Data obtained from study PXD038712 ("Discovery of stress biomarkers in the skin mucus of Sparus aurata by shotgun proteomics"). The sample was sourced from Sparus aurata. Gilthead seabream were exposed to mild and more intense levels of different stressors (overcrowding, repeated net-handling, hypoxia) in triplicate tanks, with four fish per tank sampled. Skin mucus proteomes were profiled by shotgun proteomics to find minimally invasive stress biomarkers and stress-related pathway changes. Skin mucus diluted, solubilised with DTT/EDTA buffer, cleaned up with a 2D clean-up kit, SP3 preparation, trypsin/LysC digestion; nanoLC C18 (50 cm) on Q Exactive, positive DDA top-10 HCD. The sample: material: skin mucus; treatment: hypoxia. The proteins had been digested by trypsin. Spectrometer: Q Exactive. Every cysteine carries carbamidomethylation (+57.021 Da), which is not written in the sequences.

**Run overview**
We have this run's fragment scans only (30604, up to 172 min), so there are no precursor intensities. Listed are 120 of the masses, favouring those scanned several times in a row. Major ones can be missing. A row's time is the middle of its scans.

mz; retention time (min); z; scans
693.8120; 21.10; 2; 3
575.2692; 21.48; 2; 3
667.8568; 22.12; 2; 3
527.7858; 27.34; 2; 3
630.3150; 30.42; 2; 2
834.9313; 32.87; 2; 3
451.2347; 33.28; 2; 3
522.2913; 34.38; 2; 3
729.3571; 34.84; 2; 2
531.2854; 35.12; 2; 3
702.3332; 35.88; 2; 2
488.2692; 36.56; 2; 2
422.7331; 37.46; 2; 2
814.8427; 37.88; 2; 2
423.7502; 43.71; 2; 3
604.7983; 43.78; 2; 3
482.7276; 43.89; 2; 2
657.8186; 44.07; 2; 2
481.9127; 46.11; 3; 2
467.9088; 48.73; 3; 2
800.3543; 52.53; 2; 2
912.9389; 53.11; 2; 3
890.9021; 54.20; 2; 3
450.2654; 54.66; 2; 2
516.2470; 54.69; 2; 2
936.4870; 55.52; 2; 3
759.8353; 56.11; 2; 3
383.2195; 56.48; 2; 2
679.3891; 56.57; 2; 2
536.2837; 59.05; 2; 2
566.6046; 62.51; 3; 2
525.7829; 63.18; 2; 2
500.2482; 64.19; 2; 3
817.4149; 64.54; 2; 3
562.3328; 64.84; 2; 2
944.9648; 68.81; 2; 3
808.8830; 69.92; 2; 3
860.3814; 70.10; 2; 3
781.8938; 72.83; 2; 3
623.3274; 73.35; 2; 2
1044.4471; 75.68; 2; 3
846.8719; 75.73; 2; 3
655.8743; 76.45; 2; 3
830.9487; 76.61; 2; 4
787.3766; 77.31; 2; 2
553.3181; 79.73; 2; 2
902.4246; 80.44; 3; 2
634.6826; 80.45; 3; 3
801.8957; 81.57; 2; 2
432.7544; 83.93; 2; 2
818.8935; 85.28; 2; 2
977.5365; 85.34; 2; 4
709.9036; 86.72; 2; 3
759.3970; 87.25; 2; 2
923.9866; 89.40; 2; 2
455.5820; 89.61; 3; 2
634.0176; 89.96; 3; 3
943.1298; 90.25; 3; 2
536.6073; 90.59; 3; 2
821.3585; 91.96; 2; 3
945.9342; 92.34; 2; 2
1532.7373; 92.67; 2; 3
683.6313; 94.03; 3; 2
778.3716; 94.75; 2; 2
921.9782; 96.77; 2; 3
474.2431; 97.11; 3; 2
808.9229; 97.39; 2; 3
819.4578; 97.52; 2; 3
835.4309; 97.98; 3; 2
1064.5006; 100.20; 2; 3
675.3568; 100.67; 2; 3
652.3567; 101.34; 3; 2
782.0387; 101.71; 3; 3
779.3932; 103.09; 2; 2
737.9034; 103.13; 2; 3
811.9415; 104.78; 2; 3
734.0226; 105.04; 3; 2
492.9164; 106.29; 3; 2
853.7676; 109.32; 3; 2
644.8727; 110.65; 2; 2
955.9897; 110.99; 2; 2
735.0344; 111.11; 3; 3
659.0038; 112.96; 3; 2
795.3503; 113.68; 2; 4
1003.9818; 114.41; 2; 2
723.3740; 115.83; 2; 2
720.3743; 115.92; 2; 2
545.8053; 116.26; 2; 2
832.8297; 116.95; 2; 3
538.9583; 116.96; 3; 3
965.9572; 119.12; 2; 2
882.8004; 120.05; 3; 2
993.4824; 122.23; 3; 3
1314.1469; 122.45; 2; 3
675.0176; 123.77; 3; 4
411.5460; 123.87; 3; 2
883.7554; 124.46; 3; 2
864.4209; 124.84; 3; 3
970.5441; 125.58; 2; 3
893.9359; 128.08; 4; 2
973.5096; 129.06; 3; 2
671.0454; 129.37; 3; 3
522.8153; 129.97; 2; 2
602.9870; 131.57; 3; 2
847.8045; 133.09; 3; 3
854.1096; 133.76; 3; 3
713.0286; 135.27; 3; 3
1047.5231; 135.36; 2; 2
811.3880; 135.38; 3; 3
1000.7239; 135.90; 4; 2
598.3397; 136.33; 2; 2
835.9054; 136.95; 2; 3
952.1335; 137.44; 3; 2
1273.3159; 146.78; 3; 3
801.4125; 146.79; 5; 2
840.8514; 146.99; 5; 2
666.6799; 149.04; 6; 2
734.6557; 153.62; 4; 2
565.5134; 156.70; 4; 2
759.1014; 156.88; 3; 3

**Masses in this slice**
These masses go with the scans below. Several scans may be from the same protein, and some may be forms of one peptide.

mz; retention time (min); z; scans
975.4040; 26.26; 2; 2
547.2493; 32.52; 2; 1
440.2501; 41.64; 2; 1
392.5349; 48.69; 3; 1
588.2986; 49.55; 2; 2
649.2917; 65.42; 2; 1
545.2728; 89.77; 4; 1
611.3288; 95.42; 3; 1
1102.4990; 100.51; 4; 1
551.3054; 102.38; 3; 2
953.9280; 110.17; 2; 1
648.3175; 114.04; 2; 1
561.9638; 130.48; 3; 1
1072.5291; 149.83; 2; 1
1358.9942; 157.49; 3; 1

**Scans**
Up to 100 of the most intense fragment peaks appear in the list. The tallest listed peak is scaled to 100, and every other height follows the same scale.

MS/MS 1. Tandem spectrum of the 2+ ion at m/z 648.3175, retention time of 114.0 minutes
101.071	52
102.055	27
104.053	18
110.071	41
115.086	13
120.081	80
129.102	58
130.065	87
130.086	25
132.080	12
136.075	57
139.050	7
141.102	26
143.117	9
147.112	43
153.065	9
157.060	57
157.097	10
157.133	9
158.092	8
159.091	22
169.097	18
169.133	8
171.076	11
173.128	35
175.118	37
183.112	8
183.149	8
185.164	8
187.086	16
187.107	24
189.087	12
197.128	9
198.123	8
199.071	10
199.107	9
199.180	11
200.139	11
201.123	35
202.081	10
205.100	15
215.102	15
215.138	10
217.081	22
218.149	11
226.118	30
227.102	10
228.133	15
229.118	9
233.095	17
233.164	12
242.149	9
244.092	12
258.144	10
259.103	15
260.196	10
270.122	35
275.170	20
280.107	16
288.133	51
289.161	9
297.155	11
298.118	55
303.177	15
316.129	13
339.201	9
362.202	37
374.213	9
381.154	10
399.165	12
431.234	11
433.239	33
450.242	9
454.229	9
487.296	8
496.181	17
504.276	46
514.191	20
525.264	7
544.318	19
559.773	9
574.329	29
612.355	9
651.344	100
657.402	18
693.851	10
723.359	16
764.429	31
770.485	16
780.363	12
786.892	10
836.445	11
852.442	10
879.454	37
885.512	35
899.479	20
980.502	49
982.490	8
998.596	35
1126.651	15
Peak assignments:
147.112  y1
218.149  y2
275.170  y3
362.202  y4
433.239  y5
504.276  y6
651.344  y7
764.429  y8
879.454  y9
980.502  y10
316.129  b2
129.102  y1-H2O
130.086  y1-NH3
200.139  y2-H2O
201.123  y2-NH3
258.144  y3-NH3
298.118  b2-H2O
399.165  b3-H2O
514.191  b4-H2O
102.055  a1
288.133  a2
120.081  immonium F
159.091  immonium W
Top hit: EWTDIFAASGAK (secure, 99%)

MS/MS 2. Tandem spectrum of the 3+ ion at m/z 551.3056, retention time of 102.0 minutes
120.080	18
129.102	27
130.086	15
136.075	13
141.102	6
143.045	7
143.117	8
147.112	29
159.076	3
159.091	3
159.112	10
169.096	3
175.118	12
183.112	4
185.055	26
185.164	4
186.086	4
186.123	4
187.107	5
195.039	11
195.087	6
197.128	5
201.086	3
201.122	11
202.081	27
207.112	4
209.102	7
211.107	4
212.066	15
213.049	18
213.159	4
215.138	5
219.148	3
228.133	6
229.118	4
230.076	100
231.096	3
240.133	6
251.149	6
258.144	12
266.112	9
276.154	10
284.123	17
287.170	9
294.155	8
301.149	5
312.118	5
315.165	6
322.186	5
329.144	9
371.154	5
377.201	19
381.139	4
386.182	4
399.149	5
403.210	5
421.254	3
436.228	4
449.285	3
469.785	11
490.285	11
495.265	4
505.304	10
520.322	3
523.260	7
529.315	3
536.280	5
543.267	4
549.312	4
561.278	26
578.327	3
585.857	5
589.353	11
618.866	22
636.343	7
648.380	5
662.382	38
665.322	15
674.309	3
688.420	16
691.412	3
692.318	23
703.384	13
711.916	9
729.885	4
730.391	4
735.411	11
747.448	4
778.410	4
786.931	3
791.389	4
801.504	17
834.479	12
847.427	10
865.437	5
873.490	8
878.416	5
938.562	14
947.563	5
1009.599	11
Peak assignments:
147.112  y1
276.154  y2
377.201  y3
490.285  y4
589.353  y5
688.420  y6
801.504  y7
938.562  y8
469.785  y8^2+
1009.599  y9
505.304  y9^2+
618.866  y12^2+
662.382  y13^2+
711.916  y14^2+
230.076  b2
329.144  b3
129.102  y1-H2O
130.086  y1-NH3
258.144  y2-H2O
212.066  b2-H2O
213.049  b2-NH3
312.118  b3-NH3
399.149  b4-NH3
202.081  a2
301.149  a3
159.112  int VS-CO
169.096  int VS-H2O
185.164  int LV-CO
187.107  int VS
197.128  int IT-H2O
209.102  int AH
213.159  int LV
215.138  int IT
228.133  int GGI
231.096  int TE
251.149  int HL
315.165  int SGGI
322.186  int IAH
421.254  int AHLV
449.285  int HLVV
Top hit: DNVSGGIAHLVVITEK (secure, 99%)

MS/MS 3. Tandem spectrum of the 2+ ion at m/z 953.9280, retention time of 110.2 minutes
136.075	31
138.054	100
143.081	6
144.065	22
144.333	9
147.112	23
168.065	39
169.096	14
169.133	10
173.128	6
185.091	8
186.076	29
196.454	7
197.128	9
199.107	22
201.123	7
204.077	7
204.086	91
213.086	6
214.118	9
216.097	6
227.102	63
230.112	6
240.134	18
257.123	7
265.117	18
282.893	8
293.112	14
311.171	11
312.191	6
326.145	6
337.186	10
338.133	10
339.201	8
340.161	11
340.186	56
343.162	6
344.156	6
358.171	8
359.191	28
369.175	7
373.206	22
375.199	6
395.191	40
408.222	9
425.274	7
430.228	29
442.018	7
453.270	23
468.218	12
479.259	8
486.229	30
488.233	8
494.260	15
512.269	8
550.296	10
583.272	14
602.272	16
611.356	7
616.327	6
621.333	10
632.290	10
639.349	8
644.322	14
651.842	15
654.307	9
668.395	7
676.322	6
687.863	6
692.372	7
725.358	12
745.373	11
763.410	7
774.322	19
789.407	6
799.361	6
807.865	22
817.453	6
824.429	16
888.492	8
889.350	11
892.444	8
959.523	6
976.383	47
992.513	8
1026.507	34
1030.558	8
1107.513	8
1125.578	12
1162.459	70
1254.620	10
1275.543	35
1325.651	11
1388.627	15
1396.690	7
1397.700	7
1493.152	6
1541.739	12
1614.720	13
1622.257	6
Peak assignments:
147.112  y1
359.191  y3
430.228  y4
602.272  y6
774.322  y8
889.350  y9
976.383  y10
1162.459  y11
1275.543  y12
1388.627  y13
1614.720  y15
807.865  y15^2+
293.112  b2
632.290  b5
745.373  b6
265.117  a2
340.186  int PEL
453.270  int PELL
639.349  int PELLW
136.075  immonium Y
Top hit: YEPELLWSDGDGDAPDK (probable, 90%)

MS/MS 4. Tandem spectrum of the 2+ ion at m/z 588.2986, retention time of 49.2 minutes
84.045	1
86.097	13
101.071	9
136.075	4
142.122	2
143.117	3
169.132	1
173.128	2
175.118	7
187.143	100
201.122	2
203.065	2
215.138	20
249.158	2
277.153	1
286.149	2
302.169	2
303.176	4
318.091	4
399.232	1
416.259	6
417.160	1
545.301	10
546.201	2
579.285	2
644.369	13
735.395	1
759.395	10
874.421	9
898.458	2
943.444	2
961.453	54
Peak assignments:
175.118  y1
303.176  y2
416.259  y3
545.301  y4
644.369  y5
759.395  y6
874.421  y7
961.453  y8
215.138  b2
302.169  b3
286.149  y2-NH3
399.232  y3-NH3
943.444  y8-H2O
187.143  a2
579.285  p-H2O^2+
173.128  int LS-CO
201.122  int LS
203.065  int SD
318.091  int SDD
417.160  int SDDV
84.045  immonium E-H2O
86.097  immonium L/I
101.071  immonium Q
Top hit: TLSDDVEIQR (secure, 99%)

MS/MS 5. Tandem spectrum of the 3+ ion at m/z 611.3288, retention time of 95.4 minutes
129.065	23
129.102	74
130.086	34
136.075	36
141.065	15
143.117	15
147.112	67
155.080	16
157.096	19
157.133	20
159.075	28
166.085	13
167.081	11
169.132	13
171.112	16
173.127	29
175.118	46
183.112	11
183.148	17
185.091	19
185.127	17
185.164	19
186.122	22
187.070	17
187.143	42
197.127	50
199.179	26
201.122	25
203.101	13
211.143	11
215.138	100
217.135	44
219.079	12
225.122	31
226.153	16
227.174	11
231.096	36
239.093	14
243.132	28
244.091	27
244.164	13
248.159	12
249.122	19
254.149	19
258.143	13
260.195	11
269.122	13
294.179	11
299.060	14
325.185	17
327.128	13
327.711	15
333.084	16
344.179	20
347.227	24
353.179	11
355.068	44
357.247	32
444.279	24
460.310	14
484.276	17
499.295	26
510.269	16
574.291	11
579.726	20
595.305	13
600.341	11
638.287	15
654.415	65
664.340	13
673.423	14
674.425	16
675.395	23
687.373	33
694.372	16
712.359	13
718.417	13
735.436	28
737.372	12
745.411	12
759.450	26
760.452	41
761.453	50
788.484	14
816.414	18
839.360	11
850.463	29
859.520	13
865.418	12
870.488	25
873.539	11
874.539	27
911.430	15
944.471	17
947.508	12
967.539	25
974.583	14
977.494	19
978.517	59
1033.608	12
Peak assignments:
147.112  y1
260.195  y2
357.247  y3
444.279  y4
654.415  y6
327.711  y6^2+
870.488  y8
967.539  y9
484.276  y9^2+
510.269  b4
664.340  b6
865.418  b8
129.102  y1-H2O
130.086  y1-NH3
Top hit: KFSFPGNSPSEPISPLK (probable, 90%)

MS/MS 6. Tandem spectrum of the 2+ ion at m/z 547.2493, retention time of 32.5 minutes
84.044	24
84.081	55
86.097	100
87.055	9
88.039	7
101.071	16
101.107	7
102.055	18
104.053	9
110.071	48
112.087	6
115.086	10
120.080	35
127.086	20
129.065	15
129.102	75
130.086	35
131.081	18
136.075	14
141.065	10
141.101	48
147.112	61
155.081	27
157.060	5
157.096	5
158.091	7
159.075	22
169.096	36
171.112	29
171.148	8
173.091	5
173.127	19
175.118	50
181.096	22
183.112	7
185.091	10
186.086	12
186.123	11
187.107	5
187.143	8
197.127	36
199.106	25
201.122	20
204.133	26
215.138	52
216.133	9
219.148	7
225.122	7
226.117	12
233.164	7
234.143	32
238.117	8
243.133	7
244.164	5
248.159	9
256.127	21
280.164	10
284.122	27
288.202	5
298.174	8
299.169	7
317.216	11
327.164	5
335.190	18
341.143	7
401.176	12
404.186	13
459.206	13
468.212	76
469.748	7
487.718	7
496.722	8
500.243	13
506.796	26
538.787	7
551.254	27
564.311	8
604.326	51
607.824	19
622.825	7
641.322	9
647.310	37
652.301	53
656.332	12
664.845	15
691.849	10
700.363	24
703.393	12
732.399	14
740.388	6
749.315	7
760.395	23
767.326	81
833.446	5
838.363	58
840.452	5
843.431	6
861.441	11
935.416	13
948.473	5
Peak assignments:
175.118  y1
404.186  y3
551.254  y4
652.301  y5
767.326  y6
838.363  y7
935.416  y8
468.212  y8^2+
496.722  y9^2+
159.075  b2
256.127  b3
327.164  b4
158.091  y1-NH3
749.315  y6-H2O
459.206  y8-H2O^2+
487.718  y9-H2O^2+
141.065  b2-H2O
238.117  b3-H2O
131.081  a2
299.169  a4
226.117  int GPA
284.122  int PAD
341.143  int GPAD
87.055  immonium N
88.039  immonium D
112.087  immonium R-NH3
120.080  immonium F
Top hit: TGPADTFNDR (secure, 99%)
Probable second peptide in the scan: REDVFITSK [z=2] - y1 147.112, y2 234.143, y3 335.190, b3 401.176, b4 500.243, b5 647.310, b6 760.395, b7 861.441, b8 948.473

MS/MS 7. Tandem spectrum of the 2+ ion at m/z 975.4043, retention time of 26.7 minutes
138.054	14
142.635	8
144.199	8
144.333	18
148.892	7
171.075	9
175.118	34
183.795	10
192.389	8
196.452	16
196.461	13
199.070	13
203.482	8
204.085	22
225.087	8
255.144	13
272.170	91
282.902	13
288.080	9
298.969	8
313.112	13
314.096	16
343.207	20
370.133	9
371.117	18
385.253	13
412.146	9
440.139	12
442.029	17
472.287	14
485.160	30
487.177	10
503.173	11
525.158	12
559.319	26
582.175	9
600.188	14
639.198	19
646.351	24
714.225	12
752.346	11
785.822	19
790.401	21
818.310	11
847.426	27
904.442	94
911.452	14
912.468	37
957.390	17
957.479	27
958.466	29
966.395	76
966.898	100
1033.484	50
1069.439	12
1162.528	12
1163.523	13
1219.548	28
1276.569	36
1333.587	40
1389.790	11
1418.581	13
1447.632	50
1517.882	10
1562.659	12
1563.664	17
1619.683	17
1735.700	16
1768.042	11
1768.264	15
Peak assignments:
175.118  y1
272.170  y2
385.253  y3
472.287  y4
559.319  y5
646.351  y6
790.401  y8
847.426  y9
904.442  y10
1033.484  y11
1162.528  y12
1219.548  y13
1276.569  y14
1333.587  y15
1447.632  y17
1562.659  y18
1619.683  y19
503.173  b5
255.144  y2-NH3
199.070  b2-NH3
313.112  b3-H2O
314.096  b3-NH3
370.133  b4-H2O
371.117  b4-NH3
485.160  b5-H2O
600.188  b7-NH3
714.225  b9-NH3
966.395  p-H2O^2+
966.898  p-NH3^2+
288.080  int DGD
1163.523  y12 isotope
1563.664  y18 isotope
Top hit: QSDGDGGGGGEEGGGSSSSLPR (secure, 99%)

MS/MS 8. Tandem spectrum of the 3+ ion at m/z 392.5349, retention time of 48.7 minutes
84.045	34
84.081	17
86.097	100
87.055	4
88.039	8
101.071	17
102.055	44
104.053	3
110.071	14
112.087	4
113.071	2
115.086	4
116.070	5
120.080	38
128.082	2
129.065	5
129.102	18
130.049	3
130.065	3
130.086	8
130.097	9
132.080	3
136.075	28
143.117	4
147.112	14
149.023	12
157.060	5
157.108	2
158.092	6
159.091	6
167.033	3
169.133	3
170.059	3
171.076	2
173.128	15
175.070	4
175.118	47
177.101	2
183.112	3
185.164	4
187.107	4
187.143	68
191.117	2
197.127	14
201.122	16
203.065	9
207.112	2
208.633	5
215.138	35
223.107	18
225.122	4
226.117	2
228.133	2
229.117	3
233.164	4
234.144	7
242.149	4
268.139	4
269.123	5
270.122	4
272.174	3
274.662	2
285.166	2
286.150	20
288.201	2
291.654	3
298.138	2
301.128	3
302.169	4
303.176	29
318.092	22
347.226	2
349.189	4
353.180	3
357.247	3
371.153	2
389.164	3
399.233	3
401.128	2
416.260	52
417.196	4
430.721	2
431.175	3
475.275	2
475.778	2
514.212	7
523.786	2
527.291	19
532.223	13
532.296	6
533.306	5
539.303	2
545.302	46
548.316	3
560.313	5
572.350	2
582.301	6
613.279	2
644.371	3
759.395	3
Same neutral mass as scan 4, at another charge and at about the same time. Shared peaks include that scan's b2, b3, y1, y2, y3, y4, y5 and y6.
Peak assignments:
175.118  y1
303.176  y2
416.260  y3
208.633  y3^2+
545.302  y4
644.371  y5
759.395  y6
215.138  b2
302.169  b3
417.196  b4
532.223  b5
157.108  y1-H2O
158.092  y1-NH3
285.166  y2-H2O
286.150  y2-NH3
399.233  y3-NH3
527.291  y4-H2O
197.127  b2-H2O
514.212  b5-H2O
613.279  b6-H2O
187.143  a2
173.128  int LS-CO
175.070  int SD-CO
183.112  int LS-H2O
201.122  int LS
203.065  int SD
229.117  int VE
242.149  int IQ
318.092  int SDD
431.175  int LSDD
84.045  immonium E-H2O
86.097  immonium L/I
88.039  immonium D
101.071  immonium Q
102.055  immonium E
112.087  immonium R-NH3
Top hit: TLSDDVEIQR (secure, 99%)

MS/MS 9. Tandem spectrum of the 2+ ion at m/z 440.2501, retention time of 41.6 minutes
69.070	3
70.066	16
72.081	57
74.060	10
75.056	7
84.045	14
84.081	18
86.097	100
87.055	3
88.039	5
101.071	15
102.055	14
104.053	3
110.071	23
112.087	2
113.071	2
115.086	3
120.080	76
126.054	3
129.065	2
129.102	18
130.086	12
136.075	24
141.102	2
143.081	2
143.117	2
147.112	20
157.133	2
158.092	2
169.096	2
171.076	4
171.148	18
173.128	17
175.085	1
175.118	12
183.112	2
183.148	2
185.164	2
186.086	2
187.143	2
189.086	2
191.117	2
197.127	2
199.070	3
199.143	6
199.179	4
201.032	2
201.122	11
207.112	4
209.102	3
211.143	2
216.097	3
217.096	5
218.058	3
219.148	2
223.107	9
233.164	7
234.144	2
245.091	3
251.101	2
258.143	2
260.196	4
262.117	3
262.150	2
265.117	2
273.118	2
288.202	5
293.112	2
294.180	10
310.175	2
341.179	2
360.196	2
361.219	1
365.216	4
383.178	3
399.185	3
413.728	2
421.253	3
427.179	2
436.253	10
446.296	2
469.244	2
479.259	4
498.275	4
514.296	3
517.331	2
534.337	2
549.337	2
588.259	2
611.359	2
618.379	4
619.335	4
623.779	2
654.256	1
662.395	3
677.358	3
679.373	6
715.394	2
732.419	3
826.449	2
Peak assignments:
147.112  y1
260.196  y2
446.296  y4
517.331  y5
618.379  y6
732.419  y7
262.117  b2
129.102  y1-H2O
130.086  y1-NH3
715.394  y7-NH3
245.091  b2-NH3
216.097  int NT
258.143  int ASV
72.081  immonium V
74.060  immonium T
84.081  immonium K-NH3
86.097  immonium L/I
87.055  immonium N
120.080  immonium F
Top hit: FNTASVIK (secure, 99%)
Probable second peptide in the scan: LSYESQIHVSR [z=3] - y1 175.118, b2 201.122, y2 262.150, y3 361.219, y4 498.275, y5 611.359, y7 826.449

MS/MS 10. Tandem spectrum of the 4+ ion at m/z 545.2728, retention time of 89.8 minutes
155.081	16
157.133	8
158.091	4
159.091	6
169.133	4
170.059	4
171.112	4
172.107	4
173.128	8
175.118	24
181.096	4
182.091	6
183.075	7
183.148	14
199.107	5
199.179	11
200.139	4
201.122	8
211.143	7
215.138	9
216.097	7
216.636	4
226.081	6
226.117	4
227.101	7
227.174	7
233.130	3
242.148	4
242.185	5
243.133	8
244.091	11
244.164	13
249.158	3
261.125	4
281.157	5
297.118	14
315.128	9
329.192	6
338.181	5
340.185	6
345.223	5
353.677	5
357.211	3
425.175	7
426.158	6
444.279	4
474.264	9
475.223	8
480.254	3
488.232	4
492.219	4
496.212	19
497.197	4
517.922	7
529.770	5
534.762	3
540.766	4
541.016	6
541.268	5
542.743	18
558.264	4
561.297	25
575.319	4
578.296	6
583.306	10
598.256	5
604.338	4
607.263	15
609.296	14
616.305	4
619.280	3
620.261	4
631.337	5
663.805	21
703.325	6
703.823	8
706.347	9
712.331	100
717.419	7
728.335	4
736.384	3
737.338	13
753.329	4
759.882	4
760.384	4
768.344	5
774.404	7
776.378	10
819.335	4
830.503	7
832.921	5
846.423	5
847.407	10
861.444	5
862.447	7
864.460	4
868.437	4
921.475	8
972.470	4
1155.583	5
Peak assignments:
175.118  y1
216.636  y3^2+
281.157  y4^2+
226.117  y5^3+
492.219  y7^2+
542.743  y8^2+
607.263  y9^2+
663.805  y10^2+
712.331  y11^2+
475.223  y11^3+
776.378  y12^2+
517.922  y12^3+
832.921  y13^2+
868.437  y14^2+
158.091  y1-NH3
819.335  y6-NH3
598.256  y9-H2O^2+
703.325  y11-H2O^2+
703.823  y11-NH3^2+
182.091  b2-H2O
183.075  b2-NH3
297.118  b3-NH3
425.175  b4-H2O
426.158  b4-NH3
496.212  b5-H2O
497.197  b5-NH3
609.296  b6-H2O
474.264  b9-H2O^2+
172.107  a2
540.766  p-H2O^4+
541.016  p-NH3^4+
183.148  int PL-CO
211.143  int PL
215.138  int LE-CO
216.097  int NE-CO
226.081  int NE-H2O
242.185  int LK
243.133  int LE
244.091  int NE
315.128  int ANE
340.185  int PLE
541.268  p-NH3^4+ isotope
Top hit: QANEALKPLETFCDETRR (secure, 99%)

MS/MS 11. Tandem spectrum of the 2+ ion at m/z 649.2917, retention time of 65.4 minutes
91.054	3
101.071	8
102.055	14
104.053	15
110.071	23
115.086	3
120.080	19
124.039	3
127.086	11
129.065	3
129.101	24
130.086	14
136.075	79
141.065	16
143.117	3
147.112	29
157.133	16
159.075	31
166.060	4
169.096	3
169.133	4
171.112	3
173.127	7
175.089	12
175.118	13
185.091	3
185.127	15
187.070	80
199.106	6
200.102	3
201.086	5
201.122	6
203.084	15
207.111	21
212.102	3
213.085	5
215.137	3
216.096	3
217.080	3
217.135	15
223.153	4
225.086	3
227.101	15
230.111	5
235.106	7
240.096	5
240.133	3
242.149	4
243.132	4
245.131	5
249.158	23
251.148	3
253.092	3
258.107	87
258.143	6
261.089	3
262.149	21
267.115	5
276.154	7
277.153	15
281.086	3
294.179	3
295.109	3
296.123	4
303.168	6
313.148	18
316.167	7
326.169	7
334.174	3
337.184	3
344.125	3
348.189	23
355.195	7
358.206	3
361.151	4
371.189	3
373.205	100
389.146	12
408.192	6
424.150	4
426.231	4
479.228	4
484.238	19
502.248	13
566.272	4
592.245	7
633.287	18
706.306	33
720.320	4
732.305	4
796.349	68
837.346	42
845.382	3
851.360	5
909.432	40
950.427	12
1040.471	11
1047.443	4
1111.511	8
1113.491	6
Peak assignments:
147.112  y1
276.154  y2
373.205  y3
502.248  y4
633.287  y5
796.349  y6
909.432  y7
1040.471  y8
1111.511  y9
187.070  b2
258.107  b3
389.146  b4
129.101  y1-H2O
130.086  y1-NH3
258.143  y2-H2O
355.195  y3-H2O
484.238  y4-H2O
240.096  b3-H2O
159.075  a2
230.111  a3
361.151  a4
175.089  int AM-CO
199.106  int EP-CO
201.086  int EA
203.084  int AM
217.135  int MI-CO
227.101  int EP
245.131  int MI
249.158  int IY-CO
261.089  int ME
267.115  int YM-CO
277.153  int IY
295.109  int YM
316.167  int AMI
408.192  int MIY
424.150  int YME
479.228  int AMIY
102.055  immonium E
104.053  immonium M
136.075  immonium Y
Top hit: GEAMIYMEPEK (secure, 99%)

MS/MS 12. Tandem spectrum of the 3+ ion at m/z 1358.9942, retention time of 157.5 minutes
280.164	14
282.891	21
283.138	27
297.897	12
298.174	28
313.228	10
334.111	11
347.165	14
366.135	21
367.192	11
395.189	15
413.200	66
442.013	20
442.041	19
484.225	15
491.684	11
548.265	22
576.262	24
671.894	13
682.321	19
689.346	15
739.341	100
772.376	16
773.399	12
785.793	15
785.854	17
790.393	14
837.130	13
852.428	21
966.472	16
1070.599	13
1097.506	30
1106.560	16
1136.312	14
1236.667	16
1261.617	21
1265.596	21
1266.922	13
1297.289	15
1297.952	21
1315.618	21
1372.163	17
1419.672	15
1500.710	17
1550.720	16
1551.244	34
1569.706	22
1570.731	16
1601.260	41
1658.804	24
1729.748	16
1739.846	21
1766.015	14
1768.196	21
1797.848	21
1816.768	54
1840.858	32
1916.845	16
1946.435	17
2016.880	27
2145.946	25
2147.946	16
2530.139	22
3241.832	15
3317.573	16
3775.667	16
Peak assignments:
347.165  y3
484.225  y4
682.321  y6
739.341  y7
852.428  y8
966.472  y9
1097.506  y10
1569.706  y15
1729.748  y16
1816.768  y17
2016.880  y19
2145.946  y20
2530.139  y24
1265.596  y24^2+
1550.720  y29^2+
1601.260  y30^2+
1297.289  y36^3+
283.138  b3
1315.618  b12-H2O
280.164  int PLS-H2O
298.174  int PLS
413.200  int PLSD
576.262  int PLSDY
689.346  int PLSDYL
Top hit: NAPLSDYLTTEQLVATLVETVSCGGNMLMNIGPTHDGR (probable, 90%)

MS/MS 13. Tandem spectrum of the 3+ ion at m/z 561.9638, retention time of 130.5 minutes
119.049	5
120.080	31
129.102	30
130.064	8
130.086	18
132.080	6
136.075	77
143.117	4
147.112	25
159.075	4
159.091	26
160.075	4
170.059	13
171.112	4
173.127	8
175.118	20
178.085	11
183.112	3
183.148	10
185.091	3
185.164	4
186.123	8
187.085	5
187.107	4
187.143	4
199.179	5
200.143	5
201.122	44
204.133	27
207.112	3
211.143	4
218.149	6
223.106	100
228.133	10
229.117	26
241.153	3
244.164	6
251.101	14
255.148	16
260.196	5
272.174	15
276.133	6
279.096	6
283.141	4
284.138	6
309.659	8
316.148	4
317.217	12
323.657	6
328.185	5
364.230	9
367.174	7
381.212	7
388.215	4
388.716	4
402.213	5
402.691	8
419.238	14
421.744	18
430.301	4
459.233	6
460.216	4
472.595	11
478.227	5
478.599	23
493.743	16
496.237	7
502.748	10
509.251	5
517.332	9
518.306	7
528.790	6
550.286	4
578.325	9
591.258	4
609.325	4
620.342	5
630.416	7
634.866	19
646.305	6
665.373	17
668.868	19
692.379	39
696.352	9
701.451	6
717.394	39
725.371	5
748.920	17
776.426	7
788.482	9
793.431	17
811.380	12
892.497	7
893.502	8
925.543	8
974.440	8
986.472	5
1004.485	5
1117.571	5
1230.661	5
Peak assignments:
147.112  y1
204.133  y2
317.217  y3
430.301  y4
517.332  y5
630.416  y6
701.451  y7
788.482  y8
925.543  y9
620.342  y11^2+
668.868  y12^2+
717.394  y13^2+
478.599  y13^3+
251.101  b2
129.102  y1-H2O
130.086  y1-NH3
186.123  y2-H2O
187.107  y2-NH3
223.106  a2
509.251  int PPWQ
646.305  int PPWQH
136.075  immonium Y
159.091  immonium W
Top hit: SYPPWQHSALSLLGK (probable, 90%)

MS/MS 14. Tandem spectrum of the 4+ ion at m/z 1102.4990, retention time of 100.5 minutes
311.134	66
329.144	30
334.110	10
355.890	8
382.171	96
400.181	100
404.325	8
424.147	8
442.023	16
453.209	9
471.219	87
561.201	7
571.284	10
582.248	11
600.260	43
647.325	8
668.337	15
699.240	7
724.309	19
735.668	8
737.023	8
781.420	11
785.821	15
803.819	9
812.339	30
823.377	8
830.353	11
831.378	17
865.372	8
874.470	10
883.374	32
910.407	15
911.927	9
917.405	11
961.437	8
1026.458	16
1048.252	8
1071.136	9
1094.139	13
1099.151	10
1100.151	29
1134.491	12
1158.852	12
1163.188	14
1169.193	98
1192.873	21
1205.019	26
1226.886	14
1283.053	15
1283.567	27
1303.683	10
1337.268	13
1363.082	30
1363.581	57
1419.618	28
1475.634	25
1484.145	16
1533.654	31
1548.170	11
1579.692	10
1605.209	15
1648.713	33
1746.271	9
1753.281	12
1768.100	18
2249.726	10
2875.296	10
Peak assignments: none
Top hit: no confident match

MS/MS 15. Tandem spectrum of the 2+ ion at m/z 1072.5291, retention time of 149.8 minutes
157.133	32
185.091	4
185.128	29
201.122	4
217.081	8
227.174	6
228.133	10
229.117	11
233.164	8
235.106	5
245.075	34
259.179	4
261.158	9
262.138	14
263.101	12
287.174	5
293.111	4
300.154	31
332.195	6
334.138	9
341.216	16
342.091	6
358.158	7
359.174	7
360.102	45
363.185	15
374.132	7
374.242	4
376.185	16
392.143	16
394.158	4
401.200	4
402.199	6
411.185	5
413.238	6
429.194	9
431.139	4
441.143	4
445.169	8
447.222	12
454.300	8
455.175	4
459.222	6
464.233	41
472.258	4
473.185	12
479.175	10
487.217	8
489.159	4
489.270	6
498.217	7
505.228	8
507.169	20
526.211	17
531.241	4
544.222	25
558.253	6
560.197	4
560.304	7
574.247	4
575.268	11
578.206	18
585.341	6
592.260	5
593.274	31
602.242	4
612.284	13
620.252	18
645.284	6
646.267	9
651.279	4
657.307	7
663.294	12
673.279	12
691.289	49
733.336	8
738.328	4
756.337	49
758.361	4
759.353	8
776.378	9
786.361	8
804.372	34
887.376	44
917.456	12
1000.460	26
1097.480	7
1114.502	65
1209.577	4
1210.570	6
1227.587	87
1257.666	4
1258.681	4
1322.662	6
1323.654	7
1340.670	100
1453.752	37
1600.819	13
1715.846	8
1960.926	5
Peak assignments:
262.138  y2
363.185  y3
464.233  y4
593.274  y5
756.337  y6
887.376  y7
1000.460  y8
1114.502  y9
1227.587  y10
1340.670  y11
1453.752  y12
1600.819  y13
1715.846  y14
185.128  b2
300.154  b3
429.194  b4
544.222  b5
691.289  b6
804.372  b7
917.456  b8
1257.666  b11
575.268  y5-H2O
738.328  y6-H2O
1097.480  y9-NH3
1209.577  y10-H2O
1210.570  y10-NH3
1322.662  y11-H2O
1323.654  y11-NH3
411.185  b4-H2O
526.211  b5-H2O
673.279  b6-H2O
786.361  b7-H2O
157.133  a2
401.200  a4
663.294  a6
776.378  a7
201.122  int LD-CO
217.081  int TD
227.174  int II
228.133  int LN
229.117  int LD
233.164  int FI-CO
235.106  int DF-CO
245.075  int DE
261.158  int FI
263.101  int DF
293.111  int YE
341.216  int ILN
342.091  int DED-H2O
358.158  int LDE
359.174  int NLM
360.102  int DED
374.132  int EDF-H2O
374.242  int FII
376.185  int DFI
392.143  int EDF
394.158  int YET
454.300  int IILN
472.258  int LNLM
473.185  int LDED
489.270  int DFII
505.228  int EDFI
507.169  int DEDF
Top hit: ALDEDFIILNLMYETTDK (secure, 99%)

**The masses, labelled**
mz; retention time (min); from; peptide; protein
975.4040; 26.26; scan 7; QSDGDGGGGGEEGGGSSSSLPR; atxn2l
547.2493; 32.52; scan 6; TGPADTFNDR; LARS1
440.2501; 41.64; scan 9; FNTASVIK; EFTUD2
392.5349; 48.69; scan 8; TLSDDVEIQR; AGR2
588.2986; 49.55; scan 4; TLSDDVEIQR; AGR2
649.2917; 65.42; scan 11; GEAMIYMEPEK; LARS1
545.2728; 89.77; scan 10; QANEALKPLETFCDETRR; LARS1
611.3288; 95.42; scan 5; KFSFPGNSPSEPISPLK; GORASP2
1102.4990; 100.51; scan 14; not assigned; -
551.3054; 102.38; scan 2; DNVSGGIAHLVVITEK; psmb12
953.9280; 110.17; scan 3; YEPELLWSDGDGDAPDK; FUCA2
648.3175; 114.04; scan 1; EWTDIFAASGAK; FUCA2
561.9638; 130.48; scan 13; SYPPWQHSALSLLGK; LARS1
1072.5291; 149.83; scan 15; ALDEDFIILNLMYETTDK; AGR2
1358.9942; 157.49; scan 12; NAPLSDYLTTEQLVATLVETVSCGGNMLMNIGPTHDGR; FUCA2

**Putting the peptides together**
- Scans 1, 3 and 12: 3 peptides of Alpha-L-fucosidase (FUCA2, A0A671WFC5). These scans cover residues 108-119, 212-228 and 299-336 of its 458 residues.
- Scans 4, 8 and 15: 2 peptides of Anterior gradient 2 (AGR2, A0A671U4C8). These scans cover residues 103-130 of its 189 residues.
- Scans 6, 10, 11 and 13: 4 peptides of Leucine--tRNA ligase, cytoplasmic (LARS1, A0A671UWT6). These scans cover residues 512-522, 552-569, 796-805 and 953-967 of its 1186 residues.